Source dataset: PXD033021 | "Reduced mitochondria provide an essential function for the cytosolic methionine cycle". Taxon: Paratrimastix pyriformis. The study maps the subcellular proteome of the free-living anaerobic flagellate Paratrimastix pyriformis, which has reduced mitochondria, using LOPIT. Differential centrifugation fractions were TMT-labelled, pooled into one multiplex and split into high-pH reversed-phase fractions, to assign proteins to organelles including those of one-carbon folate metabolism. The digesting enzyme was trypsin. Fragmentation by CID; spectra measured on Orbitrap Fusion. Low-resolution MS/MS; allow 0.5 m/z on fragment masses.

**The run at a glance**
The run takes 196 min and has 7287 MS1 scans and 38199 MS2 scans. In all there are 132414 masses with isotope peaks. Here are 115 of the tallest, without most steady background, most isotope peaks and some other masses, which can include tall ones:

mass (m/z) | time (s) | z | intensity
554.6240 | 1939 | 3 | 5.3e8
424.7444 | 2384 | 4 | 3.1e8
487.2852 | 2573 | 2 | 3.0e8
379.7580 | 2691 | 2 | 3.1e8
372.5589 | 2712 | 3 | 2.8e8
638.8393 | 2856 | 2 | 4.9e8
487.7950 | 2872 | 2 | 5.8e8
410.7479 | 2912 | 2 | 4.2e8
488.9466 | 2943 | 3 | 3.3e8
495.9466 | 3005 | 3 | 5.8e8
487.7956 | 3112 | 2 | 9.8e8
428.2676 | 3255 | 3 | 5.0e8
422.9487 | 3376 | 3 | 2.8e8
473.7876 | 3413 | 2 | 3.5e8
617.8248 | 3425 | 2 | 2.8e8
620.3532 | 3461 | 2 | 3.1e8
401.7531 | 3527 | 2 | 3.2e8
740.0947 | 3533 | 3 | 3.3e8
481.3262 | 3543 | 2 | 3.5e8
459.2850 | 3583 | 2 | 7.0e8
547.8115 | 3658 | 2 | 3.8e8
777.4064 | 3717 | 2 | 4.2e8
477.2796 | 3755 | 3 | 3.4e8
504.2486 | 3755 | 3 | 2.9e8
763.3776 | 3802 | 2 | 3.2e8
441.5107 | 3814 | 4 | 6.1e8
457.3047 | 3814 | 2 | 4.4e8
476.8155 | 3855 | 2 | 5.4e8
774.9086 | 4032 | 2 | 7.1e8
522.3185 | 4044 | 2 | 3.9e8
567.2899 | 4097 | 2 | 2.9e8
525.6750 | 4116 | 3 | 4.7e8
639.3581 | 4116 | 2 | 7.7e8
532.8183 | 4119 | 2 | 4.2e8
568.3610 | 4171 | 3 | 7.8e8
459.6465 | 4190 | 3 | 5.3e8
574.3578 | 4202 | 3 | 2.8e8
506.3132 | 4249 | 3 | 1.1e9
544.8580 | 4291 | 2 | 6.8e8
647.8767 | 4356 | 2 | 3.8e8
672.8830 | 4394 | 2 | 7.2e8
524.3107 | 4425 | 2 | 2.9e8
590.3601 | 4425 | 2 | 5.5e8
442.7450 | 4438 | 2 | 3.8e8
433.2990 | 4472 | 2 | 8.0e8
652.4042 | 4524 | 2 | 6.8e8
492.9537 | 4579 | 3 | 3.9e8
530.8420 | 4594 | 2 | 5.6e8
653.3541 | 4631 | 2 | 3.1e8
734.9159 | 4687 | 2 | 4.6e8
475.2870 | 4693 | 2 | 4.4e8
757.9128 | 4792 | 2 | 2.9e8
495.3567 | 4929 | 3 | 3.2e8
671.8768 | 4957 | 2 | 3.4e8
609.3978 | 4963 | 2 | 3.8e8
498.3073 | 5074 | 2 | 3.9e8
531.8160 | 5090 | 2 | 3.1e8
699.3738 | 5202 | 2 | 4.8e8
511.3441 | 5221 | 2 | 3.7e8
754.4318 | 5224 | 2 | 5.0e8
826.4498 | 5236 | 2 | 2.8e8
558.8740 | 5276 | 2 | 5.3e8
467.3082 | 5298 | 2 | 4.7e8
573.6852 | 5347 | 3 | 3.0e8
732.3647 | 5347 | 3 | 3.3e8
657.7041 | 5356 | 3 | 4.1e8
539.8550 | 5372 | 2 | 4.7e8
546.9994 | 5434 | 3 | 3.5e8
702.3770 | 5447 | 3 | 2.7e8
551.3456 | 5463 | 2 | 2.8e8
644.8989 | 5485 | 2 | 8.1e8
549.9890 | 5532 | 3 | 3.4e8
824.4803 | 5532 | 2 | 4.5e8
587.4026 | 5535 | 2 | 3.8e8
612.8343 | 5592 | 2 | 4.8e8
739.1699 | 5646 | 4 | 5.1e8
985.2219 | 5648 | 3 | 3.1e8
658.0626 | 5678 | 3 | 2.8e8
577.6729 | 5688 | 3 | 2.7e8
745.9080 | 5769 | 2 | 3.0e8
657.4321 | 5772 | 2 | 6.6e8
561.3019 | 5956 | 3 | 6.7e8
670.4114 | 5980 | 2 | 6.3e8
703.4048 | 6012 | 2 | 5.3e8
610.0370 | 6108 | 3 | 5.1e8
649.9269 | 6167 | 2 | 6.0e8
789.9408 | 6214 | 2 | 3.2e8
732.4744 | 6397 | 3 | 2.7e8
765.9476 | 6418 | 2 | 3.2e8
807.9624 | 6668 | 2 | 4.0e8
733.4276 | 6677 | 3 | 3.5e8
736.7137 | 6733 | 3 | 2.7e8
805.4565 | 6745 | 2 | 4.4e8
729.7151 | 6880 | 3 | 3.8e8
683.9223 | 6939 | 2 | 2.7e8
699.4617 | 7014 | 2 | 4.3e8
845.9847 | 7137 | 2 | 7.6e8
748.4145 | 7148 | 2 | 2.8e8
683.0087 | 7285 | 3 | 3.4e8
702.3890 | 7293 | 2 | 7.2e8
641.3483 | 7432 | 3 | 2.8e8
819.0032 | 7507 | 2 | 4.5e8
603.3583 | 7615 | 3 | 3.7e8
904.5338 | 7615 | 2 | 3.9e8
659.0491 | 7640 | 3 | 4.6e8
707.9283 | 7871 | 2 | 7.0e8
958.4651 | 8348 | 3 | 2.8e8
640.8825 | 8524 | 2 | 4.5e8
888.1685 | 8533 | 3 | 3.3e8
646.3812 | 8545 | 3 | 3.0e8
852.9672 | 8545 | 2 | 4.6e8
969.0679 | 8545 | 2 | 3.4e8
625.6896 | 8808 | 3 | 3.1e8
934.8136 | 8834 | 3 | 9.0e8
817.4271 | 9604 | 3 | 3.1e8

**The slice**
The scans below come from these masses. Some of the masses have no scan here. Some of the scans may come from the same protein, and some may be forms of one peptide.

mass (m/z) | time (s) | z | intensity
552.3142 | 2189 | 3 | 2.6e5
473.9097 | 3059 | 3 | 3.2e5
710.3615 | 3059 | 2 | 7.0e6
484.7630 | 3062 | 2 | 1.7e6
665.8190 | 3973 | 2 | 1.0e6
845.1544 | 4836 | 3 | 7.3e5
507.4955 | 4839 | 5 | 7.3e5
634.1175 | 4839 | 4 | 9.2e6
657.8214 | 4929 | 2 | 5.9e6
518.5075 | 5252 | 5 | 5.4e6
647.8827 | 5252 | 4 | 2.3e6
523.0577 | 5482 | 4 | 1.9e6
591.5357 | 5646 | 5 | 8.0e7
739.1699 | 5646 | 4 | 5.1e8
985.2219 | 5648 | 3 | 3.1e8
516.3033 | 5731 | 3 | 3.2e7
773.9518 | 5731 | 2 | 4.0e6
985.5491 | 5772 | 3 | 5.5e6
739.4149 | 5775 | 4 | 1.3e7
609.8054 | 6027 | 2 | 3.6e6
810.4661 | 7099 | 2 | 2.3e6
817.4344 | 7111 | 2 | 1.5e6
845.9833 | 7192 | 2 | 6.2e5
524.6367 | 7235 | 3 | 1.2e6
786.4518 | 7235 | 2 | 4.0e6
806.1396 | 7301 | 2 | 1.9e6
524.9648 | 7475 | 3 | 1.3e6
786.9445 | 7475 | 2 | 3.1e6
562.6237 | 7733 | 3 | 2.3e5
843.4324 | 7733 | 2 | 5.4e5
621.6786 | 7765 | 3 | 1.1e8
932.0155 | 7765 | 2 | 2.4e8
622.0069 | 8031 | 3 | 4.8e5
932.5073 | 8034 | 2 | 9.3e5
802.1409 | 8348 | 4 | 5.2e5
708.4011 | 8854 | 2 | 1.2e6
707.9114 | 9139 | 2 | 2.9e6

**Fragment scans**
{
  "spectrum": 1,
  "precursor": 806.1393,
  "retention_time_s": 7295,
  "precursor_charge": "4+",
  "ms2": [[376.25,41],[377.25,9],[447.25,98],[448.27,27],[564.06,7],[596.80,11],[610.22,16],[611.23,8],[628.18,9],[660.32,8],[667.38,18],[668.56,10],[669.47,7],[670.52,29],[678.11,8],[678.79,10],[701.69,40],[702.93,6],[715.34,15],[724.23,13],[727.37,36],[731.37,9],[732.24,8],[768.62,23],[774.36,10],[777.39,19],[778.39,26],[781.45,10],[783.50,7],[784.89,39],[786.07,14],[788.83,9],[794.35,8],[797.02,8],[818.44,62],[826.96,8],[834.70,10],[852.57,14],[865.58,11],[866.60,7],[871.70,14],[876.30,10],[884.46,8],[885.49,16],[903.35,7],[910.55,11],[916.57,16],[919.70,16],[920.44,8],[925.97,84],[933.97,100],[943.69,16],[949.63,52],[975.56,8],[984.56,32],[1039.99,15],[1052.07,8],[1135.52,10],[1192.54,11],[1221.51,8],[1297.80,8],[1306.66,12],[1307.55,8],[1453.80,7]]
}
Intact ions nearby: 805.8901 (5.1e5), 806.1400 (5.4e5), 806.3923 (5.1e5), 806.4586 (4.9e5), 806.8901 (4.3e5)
Fragment annotation: y1 = 376.25, y1 13C = 377.25, y2 = 447.25, y2 13C = 448.27, y3 = 610.22, y3 13C = 611.23, y4 = 667.38, y4 13C = 668.56, b4 = 715.34, y13^2 = 727.37, a5 = 774.36, y6 = 781.45, y14^2 = 784.89, b13^2 = 826.96, y15^2 = 834.70, b14^2 = 884.46, b15^2 = 933.97, b16-H2O^2 = 975.56, b16^2 = 984.56, b17-H2O^2 = 1039.99, b19^2 = 1135.52, b9 = 1192.54, y13 = 1453.80
Best candidate: [TMT6plex]-DQIESM[Oxidation]GGEFLTVN[Deamidated]VTEDGNGGGGYAK[TMT6plex] selected as M+1 [more likely than not, 75%]; [TMT6plex]-DQIESM[Oxidation]GGEFLTVNVTEDGN[Deamidated]GGGGYAK[TMT6plex] selected as M+1 [less likely, 15%]

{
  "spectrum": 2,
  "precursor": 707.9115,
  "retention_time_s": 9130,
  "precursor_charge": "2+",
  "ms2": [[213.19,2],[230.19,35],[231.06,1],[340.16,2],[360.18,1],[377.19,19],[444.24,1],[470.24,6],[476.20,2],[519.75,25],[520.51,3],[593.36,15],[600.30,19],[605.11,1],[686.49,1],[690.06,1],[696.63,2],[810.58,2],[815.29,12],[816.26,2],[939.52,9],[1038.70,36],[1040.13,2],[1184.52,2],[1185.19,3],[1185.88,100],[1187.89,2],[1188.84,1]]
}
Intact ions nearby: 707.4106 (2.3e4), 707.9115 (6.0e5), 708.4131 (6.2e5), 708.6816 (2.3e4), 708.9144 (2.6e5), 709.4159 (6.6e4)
Fragment annotation: y2-NH3 = 213.19, y2 = 230.19, y3 = 377.19, b2 = 444.24, y4 = 476.20, b4 = 600.30, b6 = 810.58, y7 = 815.29, y7 13C = 816.26, b7 = 939.52, b8 = 1038.70, b9 = 1185.88
Best candidate: [TMT6plex]-TIGVPLEVFPN [almost certain, 99%]

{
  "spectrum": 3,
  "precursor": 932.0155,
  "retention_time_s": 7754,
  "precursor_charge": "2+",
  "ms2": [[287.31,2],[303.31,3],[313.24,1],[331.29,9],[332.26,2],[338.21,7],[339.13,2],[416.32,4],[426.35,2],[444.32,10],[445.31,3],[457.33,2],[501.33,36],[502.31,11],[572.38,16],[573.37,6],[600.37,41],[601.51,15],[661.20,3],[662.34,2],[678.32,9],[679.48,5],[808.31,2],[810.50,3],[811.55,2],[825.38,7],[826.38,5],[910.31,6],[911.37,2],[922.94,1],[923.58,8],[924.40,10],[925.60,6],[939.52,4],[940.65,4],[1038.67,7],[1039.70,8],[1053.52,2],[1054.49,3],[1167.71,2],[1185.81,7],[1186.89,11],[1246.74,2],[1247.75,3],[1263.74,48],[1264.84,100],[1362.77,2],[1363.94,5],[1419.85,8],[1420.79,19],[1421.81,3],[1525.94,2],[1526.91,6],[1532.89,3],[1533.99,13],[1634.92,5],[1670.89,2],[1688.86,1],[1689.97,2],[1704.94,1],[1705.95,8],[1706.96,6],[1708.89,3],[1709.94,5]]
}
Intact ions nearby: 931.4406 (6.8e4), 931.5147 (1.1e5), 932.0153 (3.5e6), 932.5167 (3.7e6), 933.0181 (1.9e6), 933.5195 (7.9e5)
Relative to scan 2, this peptide measures about 448.21 Da heavier. Shared peaks include scan 2's b2, b4, b6, b7, b8 and b9. Moved by the same mass: scan 2's y2 to 678.32 (y5 here), y3 to 825.38 (y6 here), y4 to 924.40 (y7 here), y7 to 1263.74 (y10 here).
Fragment annotation: a1 = 303.31, b1 = 331.29, y2 = 338.21, a2 = 416.32, b2-H2O = 426.35, b2 = 444.32, b2 13C = 445.31, b3 = 501.33, b3 13C = 502.31, a4 = 572.38, b4 = 600.37, b4 13C = 601.51, y5 = 678.32, b6 = 810.50, b6 13C = 811.55, y6 = 825.38, y7 = 924.40, y7 13C = 925.60, b7 = 939.52, b8 = 1038.67, y8 = 1053.52, b9-H2O = 1167.71, b9 = 1185.81, y10-NH3 = 1246.74, y10 = 1263.74, b10-H2O = 1264.84, y11 = 1362.77, y12 = 1419.85, b12 = 1525.94, y13 = 1532.89, b13-H2O = 1670.89, b13 = 1688.86
Best candidate: [TMT6plex]-TIGVPLEVFPNEYR [almost certain, 99%]

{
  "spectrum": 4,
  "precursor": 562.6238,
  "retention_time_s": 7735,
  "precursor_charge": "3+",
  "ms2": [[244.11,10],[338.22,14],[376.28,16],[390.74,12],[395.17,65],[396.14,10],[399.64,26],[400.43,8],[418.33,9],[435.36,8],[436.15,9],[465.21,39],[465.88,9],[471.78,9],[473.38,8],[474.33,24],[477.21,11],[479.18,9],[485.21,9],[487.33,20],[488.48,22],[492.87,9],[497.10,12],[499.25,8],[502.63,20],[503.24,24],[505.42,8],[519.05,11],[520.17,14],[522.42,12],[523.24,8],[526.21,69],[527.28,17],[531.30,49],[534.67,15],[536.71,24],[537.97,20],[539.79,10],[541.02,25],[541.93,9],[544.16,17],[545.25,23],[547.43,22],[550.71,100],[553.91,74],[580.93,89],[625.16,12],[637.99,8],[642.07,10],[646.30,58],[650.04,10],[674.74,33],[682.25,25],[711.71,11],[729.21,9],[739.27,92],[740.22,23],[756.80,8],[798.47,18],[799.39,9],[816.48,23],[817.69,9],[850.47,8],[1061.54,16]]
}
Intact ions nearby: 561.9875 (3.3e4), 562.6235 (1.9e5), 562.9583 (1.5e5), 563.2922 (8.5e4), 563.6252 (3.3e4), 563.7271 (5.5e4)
Fragment annotation: y2 = 338.22, y3 = 395.17, y3 13C = 396.14, y8^2 = 436.15, b7-H2O^2 = 465.21, b7^2 = 474.33, y9^2 = 479.18, b8^2 = 503.24, y4 = 526.21, y4 13C = 527.28, b9^2 = 531.30, b10^2 = 580.93, y5 = 625.16, b11^2 = 646.30, b12^2 = 674.74, y6 = 682.25, y7 = 739.27, y7 13C = 740.22, b13^2 = 756.80, b6-H2O = 798.47, b6-H2O 13C = 799.39, b6 = 816.48, b9 = 1061.54
Best candidate: [TMT6plex]-LDALSSMGGVMGYR [almost certain, 99%]

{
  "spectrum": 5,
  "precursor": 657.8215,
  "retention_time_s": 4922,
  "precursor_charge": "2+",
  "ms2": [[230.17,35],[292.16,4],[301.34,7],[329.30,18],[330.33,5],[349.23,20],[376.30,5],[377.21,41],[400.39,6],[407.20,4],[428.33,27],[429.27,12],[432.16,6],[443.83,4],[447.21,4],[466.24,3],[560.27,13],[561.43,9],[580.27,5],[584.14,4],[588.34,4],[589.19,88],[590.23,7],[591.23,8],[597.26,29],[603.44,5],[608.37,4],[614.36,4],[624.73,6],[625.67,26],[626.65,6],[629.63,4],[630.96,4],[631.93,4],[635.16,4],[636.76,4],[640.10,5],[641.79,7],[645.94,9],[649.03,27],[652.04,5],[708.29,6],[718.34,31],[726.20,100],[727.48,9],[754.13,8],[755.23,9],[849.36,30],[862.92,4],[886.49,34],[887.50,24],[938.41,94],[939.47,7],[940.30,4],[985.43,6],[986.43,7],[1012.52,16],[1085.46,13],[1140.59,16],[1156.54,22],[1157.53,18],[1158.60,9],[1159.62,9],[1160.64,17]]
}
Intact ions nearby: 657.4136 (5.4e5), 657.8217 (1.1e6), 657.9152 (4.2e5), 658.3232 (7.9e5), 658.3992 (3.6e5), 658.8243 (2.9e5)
Fragment annotation: a1 = 349.23, b1 = 377.21, y3 = 466.24, y4-NH3 = 580.27, b3 = 589.19, b3 13C = 590.23, y4 = 597.26, precursor-H2O^2 = 649.03, y5-H2O = 708.29, b4 = 718.34, y5 = 726.20, b5 = 849.36, y7 = 938.41, y7 13C = 939.47, b6 = 1012.52, b7 = 1140.59
Best candidate: [TMT6plex]-FPDEMYQR [almost certain, 99%]

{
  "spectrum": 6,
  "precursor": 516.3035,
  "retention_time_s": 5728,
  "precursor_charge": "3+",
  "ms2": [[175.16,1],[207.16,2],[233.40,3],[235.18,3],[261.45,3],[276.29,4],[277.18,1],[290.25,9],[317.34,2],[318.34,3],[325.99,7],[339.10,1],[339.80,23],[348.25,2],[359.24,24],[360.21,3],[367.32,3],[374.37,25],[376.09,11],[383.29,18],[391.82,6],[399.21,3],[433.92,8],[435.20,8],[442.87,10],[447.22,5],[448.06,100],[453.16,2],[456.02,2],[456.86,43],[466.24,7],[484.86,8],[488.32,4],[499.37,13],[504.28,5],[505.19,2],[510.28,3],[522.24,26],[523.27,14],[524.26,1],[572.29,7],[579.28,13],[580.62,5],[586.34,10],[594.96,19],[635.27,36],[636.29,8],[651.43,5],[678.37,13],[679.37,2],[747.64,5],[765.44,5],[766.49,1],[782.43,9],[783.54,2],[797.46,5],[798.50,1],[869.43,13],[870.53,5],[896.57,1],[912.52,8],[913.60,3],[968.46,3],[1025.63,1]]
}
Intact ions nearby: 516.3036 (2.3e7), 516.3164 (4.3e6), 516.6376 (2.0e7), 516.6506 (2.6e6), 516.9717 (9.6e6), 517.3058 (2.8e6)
Fragment annotation: b3^2 = 290.25, y5^2 = 318.34, b4^2 = 339.80, y3 = 359.24, y3 13C = 360.21, b1 = 367.32, b5-H2O^2 = 374.37, y6^2 = 391.82, y7^2 = 435.20, b6-H2O^2 = 448.06, b6^2 = 456.86, b2 = 466.24, y8^2 = 484.86, y4 = 522.24, b3 = 579.28, b8-H2O^2 or b8-NH3^2 = 586.34, b8^2 = 594.96, y5 = 635.27, y5 13C = 636.29, b4 = 678.37, b4 13C = 679.37, b5 = 765.44, b5 13C = 766.49, y6 = 782.43, y6 13C = 783.54, y7 = 869.43, y7 13C = 870.53, b6 = 912.52, b6 13C = 913.60, y8 = 968.46, b7 = 1025.63
Best candidate: [TMT6plex]-HVLVSFIYPSR [almost certain, 99%]

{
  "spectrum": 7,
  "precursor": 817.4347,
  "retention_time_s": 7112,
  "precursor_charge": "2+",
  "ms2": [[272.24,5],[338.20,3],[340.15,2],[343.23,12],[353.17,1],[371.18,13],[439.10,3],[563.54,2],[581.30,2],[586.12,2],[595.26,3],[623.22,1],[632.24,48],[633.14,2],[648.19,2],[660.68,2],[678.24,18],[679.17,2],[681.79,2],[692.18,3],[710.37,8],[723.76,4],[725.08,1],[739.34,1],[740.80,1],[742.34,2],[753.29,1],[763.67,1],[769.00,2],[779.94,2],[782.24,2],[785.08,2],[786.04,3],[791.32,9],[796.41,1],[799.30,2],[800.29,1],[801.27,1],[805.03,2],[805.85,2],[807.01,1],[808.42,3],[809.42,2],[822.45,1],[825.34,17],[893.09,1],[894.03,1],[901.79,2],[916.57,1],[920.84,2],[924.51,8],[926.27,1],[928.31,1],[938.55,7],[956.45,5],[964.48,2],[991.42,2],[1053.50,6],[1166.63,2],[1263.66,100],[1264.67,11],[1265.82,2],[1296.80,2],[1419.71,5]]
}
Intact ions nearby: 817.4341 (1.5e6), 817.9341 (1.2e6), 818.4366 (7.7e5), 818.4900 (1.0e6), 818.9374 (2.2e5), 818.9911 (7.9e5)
Against scan 3, this peptide measures about 229.16 Da lighter. Shared peaks include that scan's y2, y5, y6, y7, y10 and y12. Shifted by that mass: that scan's b3 to 272.24, b4 to 371.18, b7 to 710.37, b9 to 956.45.
Fragment annotation: b3 = 272.24, y2 = 338.20, a4 = 343.23, b4 = 371.18, y10^2 = 632.24, y5 = 678.24, y5 13C = 679.17, y11^2 = 681.79, b7 = 710.37, b8-H2O = 791.32, y6 = 825.34, y7 = 924.51, b9-H2O = 938.55, b9 = 956.45, y9 = 1166.63, y10 = 1263.66, y10 13C = 1264.67, y12 = 1419.71
Best candidate: TIGVPLEVFPNEYR [almost certain, 99%]

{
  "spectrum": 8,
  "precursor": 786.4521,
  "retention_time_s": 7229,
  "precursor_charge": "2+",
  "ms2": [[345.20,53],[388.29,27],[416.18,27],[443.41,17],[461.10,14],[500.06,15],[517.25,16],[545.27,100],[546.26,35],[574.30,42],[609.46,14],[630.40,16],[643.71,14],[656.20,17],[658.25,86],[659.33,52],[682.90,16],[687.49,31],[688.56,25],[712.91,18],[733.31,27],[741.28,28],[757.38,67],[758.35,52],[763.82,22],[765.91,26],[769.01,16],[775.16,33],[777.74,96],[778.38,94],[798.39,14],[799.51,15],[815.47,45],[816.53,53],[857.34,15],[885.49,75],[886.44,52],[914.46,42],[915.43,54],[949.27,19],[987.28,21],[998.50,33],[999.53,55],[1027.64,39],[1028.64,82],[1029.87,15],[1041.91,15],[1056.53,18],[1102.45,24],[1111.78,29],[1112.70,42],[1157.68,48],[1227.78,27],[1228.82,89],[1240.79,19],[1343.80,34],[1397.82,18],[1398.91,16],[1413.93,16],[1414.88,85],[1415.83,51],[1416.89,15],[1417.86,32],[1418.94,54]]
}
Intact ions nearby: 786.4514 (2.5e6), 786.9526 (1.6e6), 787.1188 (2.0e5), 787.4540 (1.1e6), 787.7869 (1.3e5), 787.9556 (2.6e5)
Fragment annotation: b1 = 345.20, a2 = 388.29, b2 = 416.18, y4 = 461.10, a3 = 517.25, b3 = 545.27, b3 13C = 546.26, y5 = 574.30, a4 = 630.40, b4 = 658.25, y6 = 687.49, b5 = 757.38, precursor-H2O^2 = 777.74, y7-NH3 = 798.39, y7 = 815.47, b6 = 885.49, b6 13C = 886.44, y8 = 914.46, b7 = 998.50, y9 = 1027.64, b8 = 1111.78, y11 = 1227.78, b11 = 1397.82, b11 13C = 1398.91
Best candidate: [TMT6plex]-DAELVQLLQASR [almost certain, 99%]

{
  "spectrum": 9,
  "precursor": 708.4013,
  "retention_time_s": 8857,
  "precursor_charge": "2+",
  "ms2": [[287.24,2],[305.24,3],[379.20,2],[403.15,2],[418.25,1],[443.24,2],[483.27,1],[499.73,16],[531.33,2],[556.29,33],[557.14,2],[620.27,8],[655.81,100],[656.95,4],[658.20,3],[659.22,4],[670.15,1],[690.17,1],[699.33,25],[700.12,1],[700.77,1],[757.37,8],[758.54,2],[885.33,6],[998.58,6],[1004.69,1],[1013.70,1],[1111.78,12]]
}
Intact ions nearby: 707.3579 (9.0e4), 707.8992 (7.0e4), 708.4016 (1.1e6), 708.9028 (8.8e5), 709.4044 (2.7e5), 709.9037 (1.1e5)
Relative to scan 8, the neutral mass is about 156.10 Da lighter. The peaks in common include scan 8's b4, b5, b6, b7 and b8. Shifted by that mass: that scan's y4 to 305.24 (y3 here), y5 to 418.25 (y4 here), y7 to 659.22 (y6 here).
Fragment annotation: y3 = 305.24, y4 = 418.25, b4 = 658.20, y6 = 659.22, precursor-H2O^2 = 699.33, b5 = 757.37, b6 = 885.33, b7 = 998.58, b8 = 1111.78
Best candidate: [TMT6plex]-DAELVQLLQAS [almost certain, 99%]

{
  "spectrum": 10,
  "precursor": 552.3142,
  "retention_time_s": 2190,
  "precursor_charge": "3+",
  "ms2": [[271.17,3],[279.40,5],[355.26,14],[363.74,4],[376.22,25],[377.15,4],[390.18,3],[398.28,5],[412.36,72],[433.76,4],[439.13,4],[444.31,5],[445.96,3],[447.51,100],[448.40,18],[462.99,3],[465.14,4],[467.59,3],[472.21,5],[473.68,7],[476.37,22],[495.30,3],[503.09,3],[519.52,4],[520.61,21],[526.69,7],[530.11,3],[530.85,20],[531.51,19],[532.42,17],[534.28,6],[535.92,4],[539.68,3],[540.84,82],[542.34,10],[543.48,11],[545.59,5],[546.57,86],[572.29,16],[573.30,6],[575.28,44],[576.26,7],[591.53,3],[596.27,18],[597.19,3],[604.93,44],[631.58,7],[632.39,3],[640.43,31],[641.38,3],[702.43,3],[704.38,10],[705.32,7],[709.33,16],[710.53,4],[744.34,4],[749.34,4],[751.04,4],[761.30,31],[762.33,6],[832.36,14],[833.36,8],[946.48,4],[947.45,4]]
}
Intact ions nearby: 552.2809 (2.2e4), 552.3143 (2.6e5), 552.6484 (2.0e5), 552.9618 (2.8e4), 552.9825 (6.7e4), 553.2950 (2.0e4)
Fragment annotation: b4^2 = 355.26, y1 = 376.22, y1 13C = 377.15, b5^2 = 412.36, b2 = 444.31, b6^2 = 447.51, y7^2 = 473.68, b7^2 = 476.37, b8^2 = 540.84, y8^2 = 542.34, precursor-H2O^3 = 546.57, b3 = 572.29, b3 13C = 573.30, y3 = 575.28, y3 13C = 576.26, b9-NH3^2 or b9-H2O^2 = 596.27, b9^2 = 604.93, b10^2 = 640.43, y4 = 704.38, b4 = 709.33, b4 13C = 710.53, y5 = 761.30, y5 13C = 762.33, y6 = 832.36, y6 13C = 833.36, y7 = 946.48
Best candidate: [TMT6plex]-TIQHNAGEQAK[TMT6plex] [almost certain, 99%]

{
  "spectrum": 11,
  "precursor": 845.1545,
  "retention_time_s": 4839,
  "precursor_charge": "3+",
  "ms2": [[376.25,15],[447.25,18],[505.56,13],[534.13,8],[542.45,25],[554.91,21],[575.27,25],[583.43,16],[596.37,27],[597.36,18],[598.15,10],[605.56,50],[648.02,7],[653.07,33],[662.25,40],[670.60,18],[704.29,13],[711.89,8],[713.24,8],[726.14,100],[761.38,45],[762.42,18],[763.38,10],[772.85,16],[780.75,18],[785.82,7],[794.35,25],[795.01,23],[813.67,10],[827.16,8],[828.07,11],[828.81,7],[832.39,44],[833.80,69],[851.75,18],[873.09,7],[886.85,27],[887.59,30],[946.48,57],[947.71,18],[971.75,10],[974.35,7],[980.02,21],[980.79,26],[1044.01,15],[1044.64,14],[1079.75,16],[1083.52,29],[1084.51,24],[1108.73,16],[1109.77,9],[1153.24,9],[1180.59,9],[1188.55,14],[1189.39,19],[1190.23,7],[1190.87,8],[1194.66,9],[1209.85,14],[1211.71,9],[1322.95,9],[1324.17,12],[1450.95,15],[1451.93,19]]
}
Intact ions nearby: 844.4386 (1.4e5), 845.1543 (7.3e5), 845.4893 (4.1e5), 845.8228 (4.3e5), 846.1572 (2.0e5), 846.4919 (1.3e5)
Against scan 10, the neutral mass is about 878.52 Da heavier. Shared peaks include that scan's y1, y3, y4, y5, y6, y7 and y8^2. Shifted by that mass, divided by the ion's charge: scan 10's b3 to 1450.95 (b9 here), b4^2 to 794.35 (b10^2 here), b5^2 to 851.75 (b11^2 here), b6^2 to 886.85 (b12^2 here), b8^2 to 980.02 (b14^2 here).
Fragment annotation: y1 = 376.25, y2 = 447.25, b5^2 = 505.56, y8^2 = 542.45, b6^2 = 554.91, y3 = 575.27, b7^2 = 605.56, b8-H2O^2 = 653.07, b8^2 = 662.25, y4 = 704.29, y11^2 = 713.24, b9^2 = 726.14, y5 = 761.38, y5 13C = 762.42, b10^2 = 794.35, y6 = 832.39, b11^2 = 851.75, b12^2 = 886.85, y7 = 946.48, y16^2 = 974.35, b14^2 = 980.02, b15^2 = 1044.01, b16^2 = 1079.75, y8 = 1083.52, y8 13C = 1084.51, b6 = 1108.73, b6 13C = 1109.77, y9 = 1211.71, b9 = 1450.95
Best candidate: [TMT6plex]-K[TMT6plex]FGFAVTIQHNAGEQAK[TMT6plex] [almost certain, 99%]

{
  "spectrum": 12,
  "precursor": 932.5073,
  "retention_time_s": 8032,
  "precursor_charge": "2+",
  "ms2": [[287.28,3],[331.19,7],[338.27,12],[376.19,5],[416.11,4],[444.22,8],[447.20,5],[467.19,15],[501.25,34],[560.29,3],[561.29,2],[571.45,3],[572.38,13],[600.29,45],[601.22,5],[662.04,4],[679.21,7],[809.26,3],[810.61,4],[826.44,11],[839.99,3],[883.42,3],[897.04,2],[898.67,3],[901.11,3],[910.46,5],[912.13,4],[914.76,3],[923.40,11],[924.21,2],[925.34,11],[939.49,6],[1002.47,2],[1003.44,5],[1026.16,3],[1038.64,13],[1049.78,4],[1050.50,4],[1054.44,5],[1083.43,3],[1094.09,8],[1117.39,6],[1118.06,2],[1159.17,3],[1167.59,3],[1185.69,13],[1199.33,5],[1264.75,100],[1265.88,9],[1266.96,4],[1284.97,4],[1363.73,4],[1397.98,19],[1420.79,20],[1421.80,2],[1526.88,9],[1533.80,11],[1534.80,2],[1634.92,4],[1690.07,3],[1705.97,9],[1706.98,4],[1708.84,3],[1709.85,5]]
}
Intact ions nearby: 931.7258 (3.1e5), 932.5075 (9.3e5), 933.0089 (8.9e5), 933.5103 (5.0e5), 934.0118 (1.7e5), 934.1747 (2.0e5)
Compared with scan 3, this peptide measures about 0.98 Da heavier. Recurring here: scan 3's b2, b3, b4, b6, b7, b8, b9 and y2.
Fragment annotation: b1 = 331.19, y2 = 338.27, b2 = 444.22, y3 = 467.19, b3 = 501.25, a4 = 572.38, b4 = 600.29, b4 13C = 601.22, y5 = 679.21, y6-NH3 = 809.26, b6 = 810.61, y6 = 826.44, precursor-H2O^2 = 923.40, y7 = 925.34, b7 = 939.49, b8 = 1038.64, y8 = 1054.44, b9 = 1185.69, y10 = 1264.75, y10 13C = 1265.88, y11 = 1363.73, b11 = 1397.98, y12 = 1420.79, y12 13C = 1421.80, b12 = 1526.88, y13 = 1533.80, y13 13C = 1534.80, b13 = 1690.07
Best candidate: [TMT6plex]-TIGVPLEVFPN[Deamidated]EYR [almost certain, 99%]

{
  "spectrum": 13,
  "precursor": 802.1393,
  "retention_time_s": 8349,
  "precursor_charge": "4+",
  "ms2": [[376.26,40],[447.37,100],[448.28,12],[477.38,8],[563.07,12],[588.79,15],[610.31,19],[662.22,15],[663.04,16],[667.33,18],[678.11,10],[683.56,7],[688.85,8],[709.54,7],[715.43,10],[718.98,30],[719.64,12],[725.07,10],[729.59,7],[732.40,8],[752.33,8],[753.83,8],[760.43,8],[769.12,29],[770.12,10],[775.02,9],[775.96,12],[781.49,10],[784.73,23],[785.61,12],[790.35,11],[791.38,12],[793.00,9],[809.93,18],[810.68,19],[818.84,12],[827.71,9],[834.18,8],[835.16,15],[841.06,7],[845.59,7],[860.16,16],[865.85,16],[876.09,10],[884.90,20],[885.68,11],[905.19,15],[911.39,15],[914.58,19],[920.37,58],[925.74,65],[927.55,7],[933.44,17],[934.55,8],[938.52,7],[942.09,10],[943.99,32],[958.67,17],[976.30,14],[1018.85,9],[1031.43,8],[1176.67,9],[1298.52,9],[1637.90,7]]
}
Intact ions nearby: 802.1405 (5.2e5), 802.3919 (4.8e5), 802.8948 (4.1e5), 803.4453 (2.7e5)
Fragment annotation: y1 = 376.26, y2 = 447.37, y2 13C = 448.28, y8^2 = 477.38, y3 = 610.31, y4 = 667.33, b4 = 715.43, b11^2 or y13-H2O^2 = 718.98, y14-H2O^2 = 775.96, y6 = 781.49, y14^2 = 784.73, b13-H2O^2 = 809.93, b13^2 = 818.84, y15^2 = 834.18, b14^2 or y16-H2O^2 = 876.09, y16^2 = 884.90, b15^2 = 925.74, b6 = 933.44, b6 13C = 934.55, b16^2 = 976.30, b17-H2O^2 = 1031.43, b9 = 1176.67, b24^2 = 1298.52
Best candidate: [TMT6plex]-DQIESMGGEFLTVNVTEDGN[Deamidated]GGGGYAK[TMT6plex] selected as M+1 [highly likely, 85%]; [TMT6plex]-DQIESMGGEFLTVN[Deamidated]VTEDGNGGGGYAK[TMT6plex] selected as M+1 [less likely, 5%]

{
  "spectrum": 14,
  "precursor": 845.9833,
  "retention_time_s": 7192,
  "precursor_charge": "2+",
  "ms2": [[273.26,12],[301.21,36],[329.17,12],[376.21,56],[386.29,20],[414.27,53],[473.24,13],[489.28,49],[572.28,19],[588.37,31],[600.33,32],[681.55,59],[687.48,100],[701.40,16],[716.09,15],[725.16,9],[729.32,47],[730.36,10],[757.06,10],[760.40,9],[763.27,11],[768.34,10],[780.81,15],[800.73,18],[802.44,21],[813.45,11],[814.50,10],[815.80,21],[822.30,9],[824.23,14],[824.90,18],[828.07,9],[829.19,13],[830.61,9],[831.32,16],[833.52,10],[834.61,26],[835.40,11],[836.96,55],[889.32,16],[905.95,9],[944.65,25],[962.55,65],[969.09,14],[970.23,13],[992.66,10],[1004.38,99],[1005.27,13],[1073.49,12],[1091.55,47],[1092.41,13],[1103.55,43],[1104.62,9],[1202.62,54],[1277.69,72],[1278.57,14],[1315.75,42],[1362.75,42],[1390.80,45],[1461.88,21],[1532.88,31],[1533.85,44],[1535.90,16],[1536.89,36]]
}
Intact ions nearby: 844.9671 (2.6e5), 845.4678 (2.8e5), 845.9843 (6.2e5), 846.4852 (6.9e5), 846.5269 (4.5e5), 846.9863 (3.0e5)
Fragment annotation: a1 = 273.26, b1 = 301.21, y1 = 376.21, a2 = 386.29, b2 = 414.27, y2 = 489.28, a3 = 572.28, y3 = 588.37, b3 = 600.33, y4 = 687.48, a4 = 701.40, b4 = 729.32, b4 13C = 730.36, y5 = 802.44, precursor-H2O^2 = 836.96, b5 = 889.32, y6 = 962.55, b6 = 1004.38, b6 13C = 1005.27, y7 = 1091.55, y7 13C = 1092.41, b7 = 1103.55, b7 13C = 1104.62, b8 = 1202.62, y8 = 1277.69, y8 13C = 1278.57, b9 = 1315.75, y9 = 1390.80
Best candidate: [TMT6plex]-AIWEC[Carbamidomethyl]DVVLK[TMT6plex] [almost certain, 99%]

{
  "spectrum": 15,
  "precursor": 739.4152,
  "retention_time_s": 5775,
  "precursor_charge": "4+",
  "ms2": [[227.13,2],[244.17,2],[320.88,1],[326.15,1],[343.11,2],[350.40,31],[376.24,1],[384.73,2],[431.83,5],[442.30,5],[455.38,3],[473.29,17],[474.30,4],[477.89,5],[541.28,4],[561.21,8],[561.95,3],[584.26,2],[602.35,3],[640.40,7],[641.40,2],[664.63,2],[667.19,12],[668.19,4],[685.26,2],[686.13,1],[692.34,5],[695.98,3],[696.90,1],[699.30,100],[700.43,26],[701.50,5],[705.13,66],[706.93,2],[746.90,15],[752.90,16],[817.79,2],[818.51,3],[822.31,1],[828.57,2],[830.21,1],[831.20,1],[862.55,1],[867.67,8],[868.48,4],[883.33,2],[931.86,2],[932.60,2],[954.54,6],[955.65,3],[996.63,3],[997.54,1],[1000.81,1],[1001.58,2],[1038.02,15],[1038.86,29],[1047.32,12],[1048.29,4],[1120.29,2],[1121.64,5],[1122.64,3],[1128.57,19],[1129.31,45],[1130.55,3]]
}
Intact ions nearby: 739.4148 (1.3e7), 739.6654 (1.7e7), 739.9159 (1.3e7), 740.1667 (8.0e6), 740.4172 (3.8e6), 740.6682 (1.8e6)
Fragment annotation: y4^2 = 350.40, y5^2 = 431.83, y2-H2O = 455.38, y2 = 473.29, y2 13C = 474.30, b3 = 541.28, y3-H2O = 584.26, y3 = 602.35, b4 = 640.40, b4 13C = 641.40, y4 = 699.30, y4 13C = 700.43, b9^2 = 705.13, b12^2 = 867.67, b6 = 883.33, b7 = 954.54, b7 13C = 955.65, b14^2 = 996.63, b15-H2O^2 = 1038.02, b15-NH3^2 = 1038.86, b15^2 = 1047.32, b16^2 = 1128.57
Best candidate: [TMT6plex]-TPLVQDAPK[TMT6plex]PEVQ[Deamidated]ETYPEPK[TMT6plex] [highly likely, 90%]

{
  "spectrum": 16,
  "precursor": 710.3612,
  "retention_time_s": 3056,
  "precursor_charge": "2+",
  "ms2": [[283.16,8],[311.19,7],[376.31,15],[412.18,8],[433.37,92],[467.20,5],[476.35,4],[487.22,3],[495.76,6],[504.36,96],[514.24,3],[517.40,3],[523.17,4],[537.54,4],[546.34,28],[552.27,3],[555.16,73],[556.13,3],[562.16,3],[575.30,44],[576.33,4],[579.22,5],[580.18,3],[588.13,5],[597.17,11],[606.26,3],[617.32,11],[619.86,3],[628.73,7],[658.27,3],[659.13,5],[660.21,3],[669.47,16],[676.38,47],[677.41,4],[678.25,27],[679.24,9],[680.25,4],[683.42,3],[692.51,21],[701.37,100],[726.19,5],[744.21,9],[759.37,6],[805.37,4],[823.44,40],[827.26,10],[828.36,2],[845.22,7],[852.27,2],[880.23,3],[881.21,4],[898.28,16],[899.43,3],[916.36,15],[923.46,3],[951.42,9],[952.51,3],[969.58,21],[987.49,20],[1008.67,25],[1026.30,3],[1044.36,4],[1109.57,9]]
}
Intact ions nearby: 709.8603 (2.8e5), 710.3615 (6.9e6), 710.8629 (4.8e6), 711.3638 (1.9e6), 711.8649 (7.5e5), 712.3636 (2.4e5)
Fragment annotation: a2 = 283.16, b2 = 311.19, y1 = 376.31, b3 = 412.18, y2 = 433.37, y7^2 = 476.35, y3-NH3 = 487.22, y3 = 504.36, y9-H2O^2 = 546.34, y9^2 = 555.16, y4 = 575.30, y4 13C = 576.33, b5-H2O = 579.22, b5 = 597.17, y5 = 676.38, y5 13C = 677.41, precursor-H2O^2 = 701.37, b6-H2O = 726.19, b6 = 744.21, y6-H2O = 805.37, y6 = 823.44, b7-H2O = 827.26, b7 = 845.22, b8-H2O = 898.28, b8 = 916.36, y7 = 951.42, y7 13C = 952.51, b9-H2O = 969.58, b9 = 987.49, y8 = 1008.67, b10-H2O = 1026.30, b10 = 1044.36, y9 = 1109.57
Best candidate: YFTGQM[Oxidation]TAAGK[TMT6plex] [almost certain, 99%]

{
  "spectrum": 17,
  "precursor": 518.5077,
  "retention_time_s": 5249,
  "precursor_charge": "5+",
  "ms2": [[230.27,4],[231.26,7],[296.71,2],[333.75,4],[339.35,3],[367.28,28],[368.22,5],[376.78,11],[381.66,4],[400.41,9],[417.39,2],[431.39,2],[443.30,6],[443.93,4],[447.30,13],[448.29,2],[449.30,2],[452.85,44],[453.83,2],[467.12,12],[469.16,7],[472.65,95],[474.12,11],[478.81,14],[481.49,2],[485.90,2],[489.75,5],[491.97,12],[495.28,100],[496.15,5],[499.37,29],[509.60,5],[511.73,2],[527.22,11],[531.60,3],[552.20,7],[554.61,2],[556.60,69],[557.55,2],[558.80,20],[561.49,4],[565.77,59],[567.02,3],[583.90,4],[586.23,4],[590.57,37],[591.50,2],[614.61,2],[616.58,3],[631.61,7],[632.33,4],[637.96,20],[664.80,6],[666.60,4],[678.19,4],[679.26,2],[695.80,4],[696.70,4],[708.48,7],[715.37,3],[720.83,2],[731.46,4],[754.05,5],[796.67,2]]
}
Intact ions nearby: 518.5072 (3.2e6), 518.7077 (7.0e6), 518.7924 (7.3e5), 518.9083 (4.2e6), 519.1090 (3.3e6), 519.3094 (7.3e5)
Fragment annotation: y2 = 231.26, b1 = 367.28, b1 13C = 368.22, b9^3 = 400.41, y4 = 467.12, b13^3 = 637.96
Best candidate: [TMT6plex]-HPQLGVHEAELLK[TMT6plex]PNHVLV [almost certain, 99%]

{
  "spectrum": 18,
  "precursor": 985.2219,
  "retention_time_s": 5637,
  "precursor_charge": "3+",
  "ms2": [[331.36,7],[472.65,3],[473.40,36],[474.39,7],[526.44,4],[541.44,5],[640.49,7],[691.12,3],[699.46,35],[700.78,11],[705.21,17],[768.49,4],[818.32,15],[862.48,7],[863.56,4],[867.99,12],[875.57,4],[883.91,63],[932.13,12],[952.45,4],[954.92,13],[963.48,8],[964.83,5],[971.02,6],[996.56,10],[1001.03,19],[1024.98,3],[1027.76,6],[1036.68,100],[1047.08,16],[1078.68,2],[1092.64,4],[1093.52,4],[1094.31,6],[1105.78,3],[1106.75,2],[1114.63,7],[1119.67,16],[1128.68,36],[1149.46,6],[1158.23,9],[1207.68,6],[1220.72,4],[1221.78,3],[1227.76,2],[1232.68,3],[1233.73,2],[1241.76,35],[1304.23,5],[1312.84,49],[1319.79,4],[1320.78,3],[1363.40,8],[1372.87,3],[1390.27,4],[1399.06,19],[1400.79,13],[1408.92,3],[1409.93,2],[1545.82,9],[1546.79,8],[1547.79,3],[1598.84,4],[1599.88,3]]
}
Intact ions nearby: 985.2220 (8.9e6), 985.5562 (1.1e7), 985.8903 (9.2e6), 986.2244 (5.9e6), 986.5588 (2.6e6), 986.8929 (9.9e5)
Against scan 15, the neutral mass is about 0.99 Da lighter. Recurring here: that scan's b3, b4, b9^2, b12^2, b14^2, b15^2, y2 and y4.
Fragment annotation: b1 = 331.36, y2 = 473.40, y2 13C = 474.39, b3 = 541.44, b4 = 640.49, y4 = 699.46, b9^2 = 705.21, b5 = 768.49, b11^2 = 818.32, y5 = 862.48, y5 13C = 863.56, b12^2 = 867.99, y6 = 963.48, b14^2 = 996.56, y13^2 = 1001.03, b15^2 = 1047.08, y7 = 1092.64, y7 13C = 1093.52, y8 = 1220.72, y8 13C = 1221.78, y9 = 1319.79, y9 13C = 1320.78, b9 = 1408.92, b9 13C = 1409.93, y11 = 1545.82, y11 13C = 1546.79
Best candidate: [TMT6plex]-TPLVQDAPK[TMT6plex]PEVQETYPEPK[TMT6plex] [almost certain, 99%]

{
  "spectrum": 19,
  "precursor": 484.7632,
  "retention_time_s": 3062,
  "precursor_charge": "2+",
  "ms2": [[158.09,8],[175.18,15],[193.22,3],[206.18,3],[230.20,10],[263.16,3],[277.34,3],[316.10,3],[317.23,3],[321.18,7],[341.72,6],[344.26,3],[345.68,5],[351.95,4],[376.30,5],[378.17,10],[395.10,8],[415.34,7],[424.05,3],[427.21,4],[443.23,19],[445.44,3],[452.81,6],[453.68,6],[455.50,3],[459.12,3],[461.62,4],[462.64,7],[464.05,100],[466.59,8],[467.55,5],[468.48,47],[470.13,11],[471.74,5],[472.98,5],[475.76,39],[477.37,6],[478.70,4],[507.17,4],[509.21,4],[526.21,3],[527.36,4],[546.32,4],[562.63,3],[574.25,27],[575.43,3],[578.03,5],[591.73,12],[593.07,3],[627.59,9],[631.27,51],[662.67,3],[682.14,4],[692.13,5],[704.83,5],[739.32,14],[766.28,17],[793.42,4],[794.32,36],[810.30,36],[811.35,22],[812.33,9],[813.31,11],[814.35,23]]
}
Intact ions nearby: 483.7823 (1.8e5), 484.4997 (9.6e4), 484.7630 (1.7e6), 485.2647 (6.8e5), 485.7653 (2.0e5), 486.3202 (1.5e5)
Compared with scan 4, this peptide measures about 717.34 Da lighter. Recurring here: scan 4's y3 and y4. Shifted by that mass: that scan's b9 to 344.26 (b2 here).
Fragment annotation: y1-NH3 = 158.09, y1 = 175.18, a2 = 316.10, y2-NH3 = 321.18, b2 = 344.26, y3-NH3 = 378.17, y3 = 395.10, b3 = 443.23, precursor-H2O^2 = 475.76, y4-NH3 = 509.21, y4 = 526.21, b4 = 574.25, b4 13C = 575.43, b5 = 631.27, b6 = 794.32
Best candidate: [TMT6plex]-GGVMGYR [almost certain, 98%]

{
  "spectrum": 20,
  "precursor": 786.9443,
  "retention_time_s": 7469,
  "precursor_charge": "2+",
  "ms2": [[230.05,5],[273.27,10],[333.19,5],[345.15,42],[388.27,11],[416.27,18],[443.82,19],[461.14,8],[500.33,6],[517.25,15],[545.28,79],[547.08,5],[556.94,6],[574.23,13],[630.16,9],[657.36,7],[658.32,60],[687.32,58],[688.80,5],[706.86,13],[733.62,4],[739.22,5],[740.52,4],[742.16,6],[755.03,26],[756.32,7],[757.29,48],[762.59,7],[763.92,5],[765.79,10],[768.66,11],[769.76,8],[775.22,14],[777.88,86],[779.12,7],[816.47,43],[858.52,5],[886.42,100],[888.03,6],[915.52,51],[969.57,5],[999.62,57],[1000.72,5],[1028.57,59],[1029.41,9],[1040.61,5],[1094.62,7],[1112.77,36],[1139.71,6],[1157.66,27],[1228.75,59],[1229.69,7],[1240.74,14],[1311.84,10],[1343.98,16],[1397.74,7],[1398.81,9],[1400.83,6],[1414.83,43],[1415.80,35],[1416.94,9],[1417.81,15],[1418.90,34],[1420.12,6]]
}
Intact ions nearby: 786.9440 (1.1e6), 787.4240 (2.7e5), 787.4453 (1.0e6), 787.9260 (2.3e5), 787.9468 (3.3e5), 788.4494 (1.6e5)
Against scan 8, this peptide measures about 0.98 Da heavier. The peaks in common include scan 8's b1, b2, b3, b4, b5, y4, y5 and y6.
Fragment annotation: y3 = 333.19, b1 = 345.15, a2 = 388.27, b2 = 416.27, y4 = 461.14, a3 = 517.25, b3 = 545.28, y5 = 574.23, b4 = 658.32, y6 = 687.32, b5 = 757.29, precursor-H2O^2 = 777.88, y7 = 816.47, a6 = 858.52, b6 = 886.42, y8 = 915.52, b7 = 999.62, b7 13C = 1000.72, y9 = 1028.57, y9 13C = 1029.41, b8-H2O = 1094.62, b8 = 1112.77, y10-H2O = 1139.71, y10 = 1157.66, y11 = 1228.75, y11 13C = 1229.69, b9 = 1240.74, b10 = 1311.84, b11 = 1398.81
Best candidate: [TMT6plex]-DAELVQ[Deamidated]LLQASR [almost certain, 99%]

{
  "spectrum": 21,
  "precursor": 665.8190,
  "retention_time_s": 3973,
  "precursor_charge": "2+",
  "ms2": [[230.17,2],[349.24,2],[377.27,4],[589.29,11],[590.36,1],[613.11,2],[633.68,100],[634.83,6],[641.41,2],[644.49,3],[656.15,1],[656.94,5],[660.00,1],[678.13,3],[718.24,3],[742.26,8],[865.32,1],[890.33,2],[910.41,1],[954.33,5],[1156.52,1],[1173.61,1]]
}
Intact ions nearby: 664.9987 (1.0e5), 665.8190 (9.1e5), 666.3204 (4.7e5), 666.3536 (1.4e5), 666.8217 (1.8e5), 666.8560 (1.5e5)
Compared with scan 5, this peptide measures about 15.99 Da heavier. Recurring here: scan 5's b1, b3 and b4. Shifted by that mass: that scan's b5 to 865.32, b7 to 1156.52, y5 to 742.26, y7 to 954.33.
Fragment annotation: a1 = 349.24, b1 = 377.27, b3 = 589.29, b3 13C = 590.36, precursor-H2O^2 = 656.94, b4 = 718.24, y5 = 742.26, b5 = 865.32, y7 = 954.33, b7 = 1156.52
Best candidate: [TMT6plex]-FPDEM[Oxidation]YQR [almost certain, 99%]

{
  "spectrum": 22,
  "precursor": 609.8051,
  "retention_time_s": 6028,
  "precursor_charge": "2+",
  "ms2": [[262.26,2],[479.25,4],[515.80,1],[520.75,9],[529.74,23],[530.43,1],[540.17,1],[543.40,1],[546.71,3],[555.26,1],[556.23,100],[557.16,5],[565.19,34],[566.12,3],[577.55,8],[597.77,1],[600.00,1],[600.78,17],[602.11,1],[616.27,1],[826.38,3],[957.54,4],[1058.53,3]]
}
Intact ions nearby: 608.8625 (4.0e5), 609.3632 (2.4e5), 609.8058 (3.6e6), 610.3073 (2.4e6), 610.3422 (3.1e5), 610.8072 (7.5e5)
Fragment annotation: y3 = 262.26, precursor-H2O^2 = 600.78, b6 = 957.54, b7 = 1058.53
Best candidate: [TMT6plex]-YFTGQMTAA [highly likely, 90%]

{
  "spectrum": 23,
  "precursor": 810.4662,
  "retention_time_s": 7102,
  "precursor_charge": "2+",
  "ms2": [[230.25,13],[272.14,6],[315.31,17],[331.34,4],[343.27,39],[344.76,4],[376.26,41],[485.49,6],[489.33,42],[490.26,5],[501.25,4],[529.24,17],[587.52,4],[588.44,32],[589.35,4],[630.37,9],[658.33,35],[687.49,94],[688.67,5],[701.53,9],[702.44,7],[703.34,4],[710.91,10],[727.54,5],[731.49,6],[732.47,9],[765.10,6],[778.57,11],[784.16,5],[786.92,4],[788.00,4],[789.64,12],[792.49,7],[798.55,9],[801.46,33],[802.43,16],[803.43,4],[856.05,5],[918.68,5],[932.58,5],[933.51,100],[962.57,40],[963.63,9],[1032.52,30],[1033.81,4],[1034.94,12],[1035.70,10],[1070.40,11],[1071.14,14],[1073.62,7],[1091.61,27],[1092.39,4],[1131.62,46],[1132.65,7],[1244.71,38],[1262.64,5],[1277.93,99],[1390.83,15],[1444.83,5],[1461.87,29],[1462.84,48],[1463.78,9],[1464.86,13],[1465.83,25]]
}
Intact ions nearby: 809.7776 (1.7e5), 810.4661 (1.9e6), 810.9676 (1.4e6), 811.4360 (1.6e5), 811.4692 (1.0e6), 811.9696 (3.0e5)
Relative to scan 14, this peptide measures about 71.03 Da lighter. Shared peaks include that scan's y1, y2, y3, y4, y6, y7 and y8. Moved by the same mass: that scan's b2 to 343.27 (b1 here), b3 to 529.24 (b2 here), b4 to 658.33 (b3 here), b6 to 933.51 (b5 here), b7 to 1032.52 (b6 here).
Fragment annotation: a1 = 315.31, b1 = 343.27, y1 = 376.26, y2 = 489.33, y2 13C = 490.26, a2 = 501.25, b2 = 529.24, y3 = 588.44, y3 13C = 589.35, a3 = 630.37, b3 = 658.33, y4 = 687.49, y4 13C = 688.67, precursor-H2O^2 = 801.46, b5 = 933.51, y6 = 962.57, y6 13C = 963.63, b6 = 1032.52, y7-H2O = 1073.62, y7 = 1091.61, b7 = 1131.62, b7 13C = 1132.65, b8 = 1244.71, y8 = 1277.93
Best candidate: [TMT6plex]-IWEC[Carbamidomethyl]DVVLK[TMT6plex] [almost certain, 99%]

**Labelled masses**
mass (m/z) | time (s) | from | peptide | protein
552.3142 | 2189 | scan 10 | [TMT6plex]-TIQHNAGEQAK[TMT6plex] | NAD(P) transhydrogenase, mitochondrial (B0F474)
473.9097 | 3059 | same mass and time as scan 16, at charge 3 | YFTGQM[Oxidation]TAAGK[TMT6plex] | NAD(P) transhydrogenase, mitochondrial (B0F474)
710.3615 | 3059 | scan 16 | YFTGQM[Oxidation]TAAGK[TMT6plex] | NAD(P) transhydrogenase, mitochondrial (B0F474)
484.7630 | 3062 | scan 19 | [TMT6plex]-GGVMGYR | NAD(P) transhydrogenase, mitochondrial (B0F474)
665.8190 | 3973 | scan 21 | [TMT6plex]-FPDEM[Oxidation]YQR | NAD(P) transhydrogenase, mitochondrial (B0F474)
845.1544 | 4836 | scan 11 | [TMT6plex]-K[TMT6plex]FGFAVTIQHNAGEQAK[TMT6plex] | NAD(P) transhydrogenase, mitochondrial (B0F474)
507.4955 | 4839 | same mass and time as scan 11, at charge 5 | [TMT6plex]-K[TMT6plex]FGFAVTIQHNAGEQAK[TMT6plex] | NAD(P) transhydrogenase, mitochondrial (B0F474)
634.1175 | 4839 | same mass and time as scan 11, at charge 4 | [TMT6plex]-K[TMT6plex]FGFAVTIQHNAGEQAK[TMT6plex] | NAD(P) transhydrogenase, mitochondrial (B0F474)
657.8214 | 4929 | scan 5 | [TMT6plex]-FPDEMYQR | NAD(P) transhydrogenase, mitochondrial (B0F474)
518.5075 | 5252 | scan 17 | [TMT6plex]-HPQLGVHEAELLK[TMT6plex]PNHVLV | NAD(P) transhydrogenase, mitochondrial (B0F474)
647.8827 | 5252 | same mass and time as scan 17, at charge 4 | [TMT6plex]-HPQLGVHEAELLK[TMT6plex]PNHVLV | NAD(P) transhydrogenase, mitochondrial (B0F474)
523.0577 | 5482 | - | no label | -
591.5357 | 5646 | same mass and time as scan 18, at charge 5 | [TMT6plex]-TPLVQDAPK[TMT6plex]PEVQETYPEPK[TMT6plex] | NAD(P) transhydrogenase, mitochondrial (B0F474)
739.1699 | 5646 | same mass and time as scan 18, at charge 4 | [TMT6plex]-TPLVQDAPK[TMT6plex]PEVQETYPEPK[TMT6plex] | NAD(P) transhydrogenase, mitochondrial (B0F474)
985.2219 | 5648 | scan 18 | [TMT6plex]-TPLVQDAPK[TMT6plex]PEVQETYPEPK[TMT6plex] | NAD(P) transhydrogenase, mitochondrial (B0F474)
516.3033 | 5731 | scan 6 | [TMT6plex]-HVLVSFIYPSR | NAD(P) transhydrogenase, mitochondrial (B0F474)
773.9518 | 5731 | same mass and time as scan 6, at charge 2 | [TMT6plex]-HVLVSFIYPSR | NAD(P) transhydrogenase, mitochondrial (B0F474)
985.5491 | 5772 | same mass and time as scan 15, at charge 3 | [TMT6plex]-TPLVQDAPK[TMT6plex]PEVQ[Deamidated]ETYPEPK[TMT6plex] | NAD(P) transhydrogenase, mitochondrial (B0F474)
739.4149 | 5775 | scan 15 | [TMT6plex]-TPLVQDAPK[TMT6plex]PEVQ[Deamidated]ETYPEPK[TMT6plex] | NAD(P) transhydrogenase, mitochondrial (B0F474)
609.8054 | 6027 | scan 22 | [TMT6plex]-YFTGQMTAA | NAD(P) transhydrogenase, mitochondrial (B0F474)
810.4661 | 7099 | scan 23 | [TMT6plex]-IWEC[Carbamidomethyl]DVVLK[TMT6plex] | NAD(P) transhydrogenase, mitochondrial (B0F474)
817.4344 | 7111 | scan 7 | TIGVPLEVFPNEYR | NAD(P) transhydrogenase, mitochondrial (B0F474)
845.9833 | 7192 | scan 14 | [TMT6plex]-AIWEC[Carbamidomethyl]DVVLK[TMT6plex] | NAD(P) transhydrogenase, mitochondrial (B0F474)
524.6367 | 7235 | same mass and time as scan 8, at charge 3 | [TMT6plex]-DAELVQLLQASR | NAD(P) transhydrogenase, mitochondrial (B0F474)
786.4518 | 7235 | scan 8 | [TMT6plex]-DAELVQLLQASR | NAD(P) transhydrogenase, mitochondrial (B0F474)
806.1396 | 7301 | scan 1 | [TMT6plex]-DQIESM[Oxidation]GGEFLTVN[Deamidated]VTEDGNGGGGYAK[TMT6plex] selected as M+1 (uncertain) | NAD(P) transhydrogenase, mitochondrial (B0F474)
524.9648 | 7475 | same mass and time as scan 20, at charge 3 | [TMT6plex]-DAELVQ[Deamidated]LLQASR | NAD(P) transhydrogenase, mitochondrial (B0F474)
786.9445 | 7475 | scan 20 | [TMT6plex]-DAELVQ[Deamidated]LLQASR | NAD(P) transhydrogenase, mitochondrial (B0F474)
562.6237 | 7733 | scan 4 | [TMT6plex]-LDALSSMGGVMGYR | NAD(P) transhydrogenase, mitochondrial (B0F474)
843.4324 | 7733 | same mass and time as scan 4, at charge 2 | [TMT6plex]-LDALSSMGGVMGYR | NAD(P) transhydrogenase, mitochondrial (B0F474)
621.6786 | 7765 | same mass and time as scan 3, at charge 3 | [TMT6plex]-TIGVPLEVFPNEYR | NAD(P) transhydrogenase, mitochondrial (B0F474)
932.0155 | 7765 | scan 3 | [TMT6plex]-TIGVPLEVFPNEYR | NAD(P) transhydrogenase, mitochondrial (B0F474)
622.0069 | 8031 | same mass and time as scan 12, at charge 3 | [TMT6plex]-TIGVPLEVFPN[Deamidated]EYR | NAD(P) transhydrogenase, mitochondrial (B0F474)
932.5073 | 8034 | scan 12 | [TMT6plex]-TIGVPLEVFPN[Deamidated]EYR | NAD(P) transhydrogenase, mitochondrial (B0F474)
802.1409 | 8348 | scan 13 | [TMT6plex]-DQIESMGGEFLTVNVTEDGN[Deamidated]GGGGYAK[TMT6plex] selected as M+1 | NAD(P) transhydrogenase, mitochondrial (B0F474)
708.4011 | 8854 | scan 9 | [TMT6plex]-DAELVQLLQAS | NAD(P) transhydrogenase, mitochondrial (B0F474)
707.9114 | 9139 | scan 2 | [TMT6plex]-TIGVPLEVFPN | NAD(P) transhydrogenase, mitochondrial (B0F474)

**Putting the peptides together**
- Scans 1, 2, 3, 4, 5, 6, 7, 8, 9, 10, 11, 12, 13, 14, 15, 16, 17, 18, 19, 20, 21, 22 and 23: 17 peptides of NAD(P) transhydrogenase, mitochondrial (PAPYR_8461, B0F474). These scans cover residues 515-534, 536-549, 562-586, 597-606, 613-650, 668-681, 693-703 and 743-769 of its 1151 residues.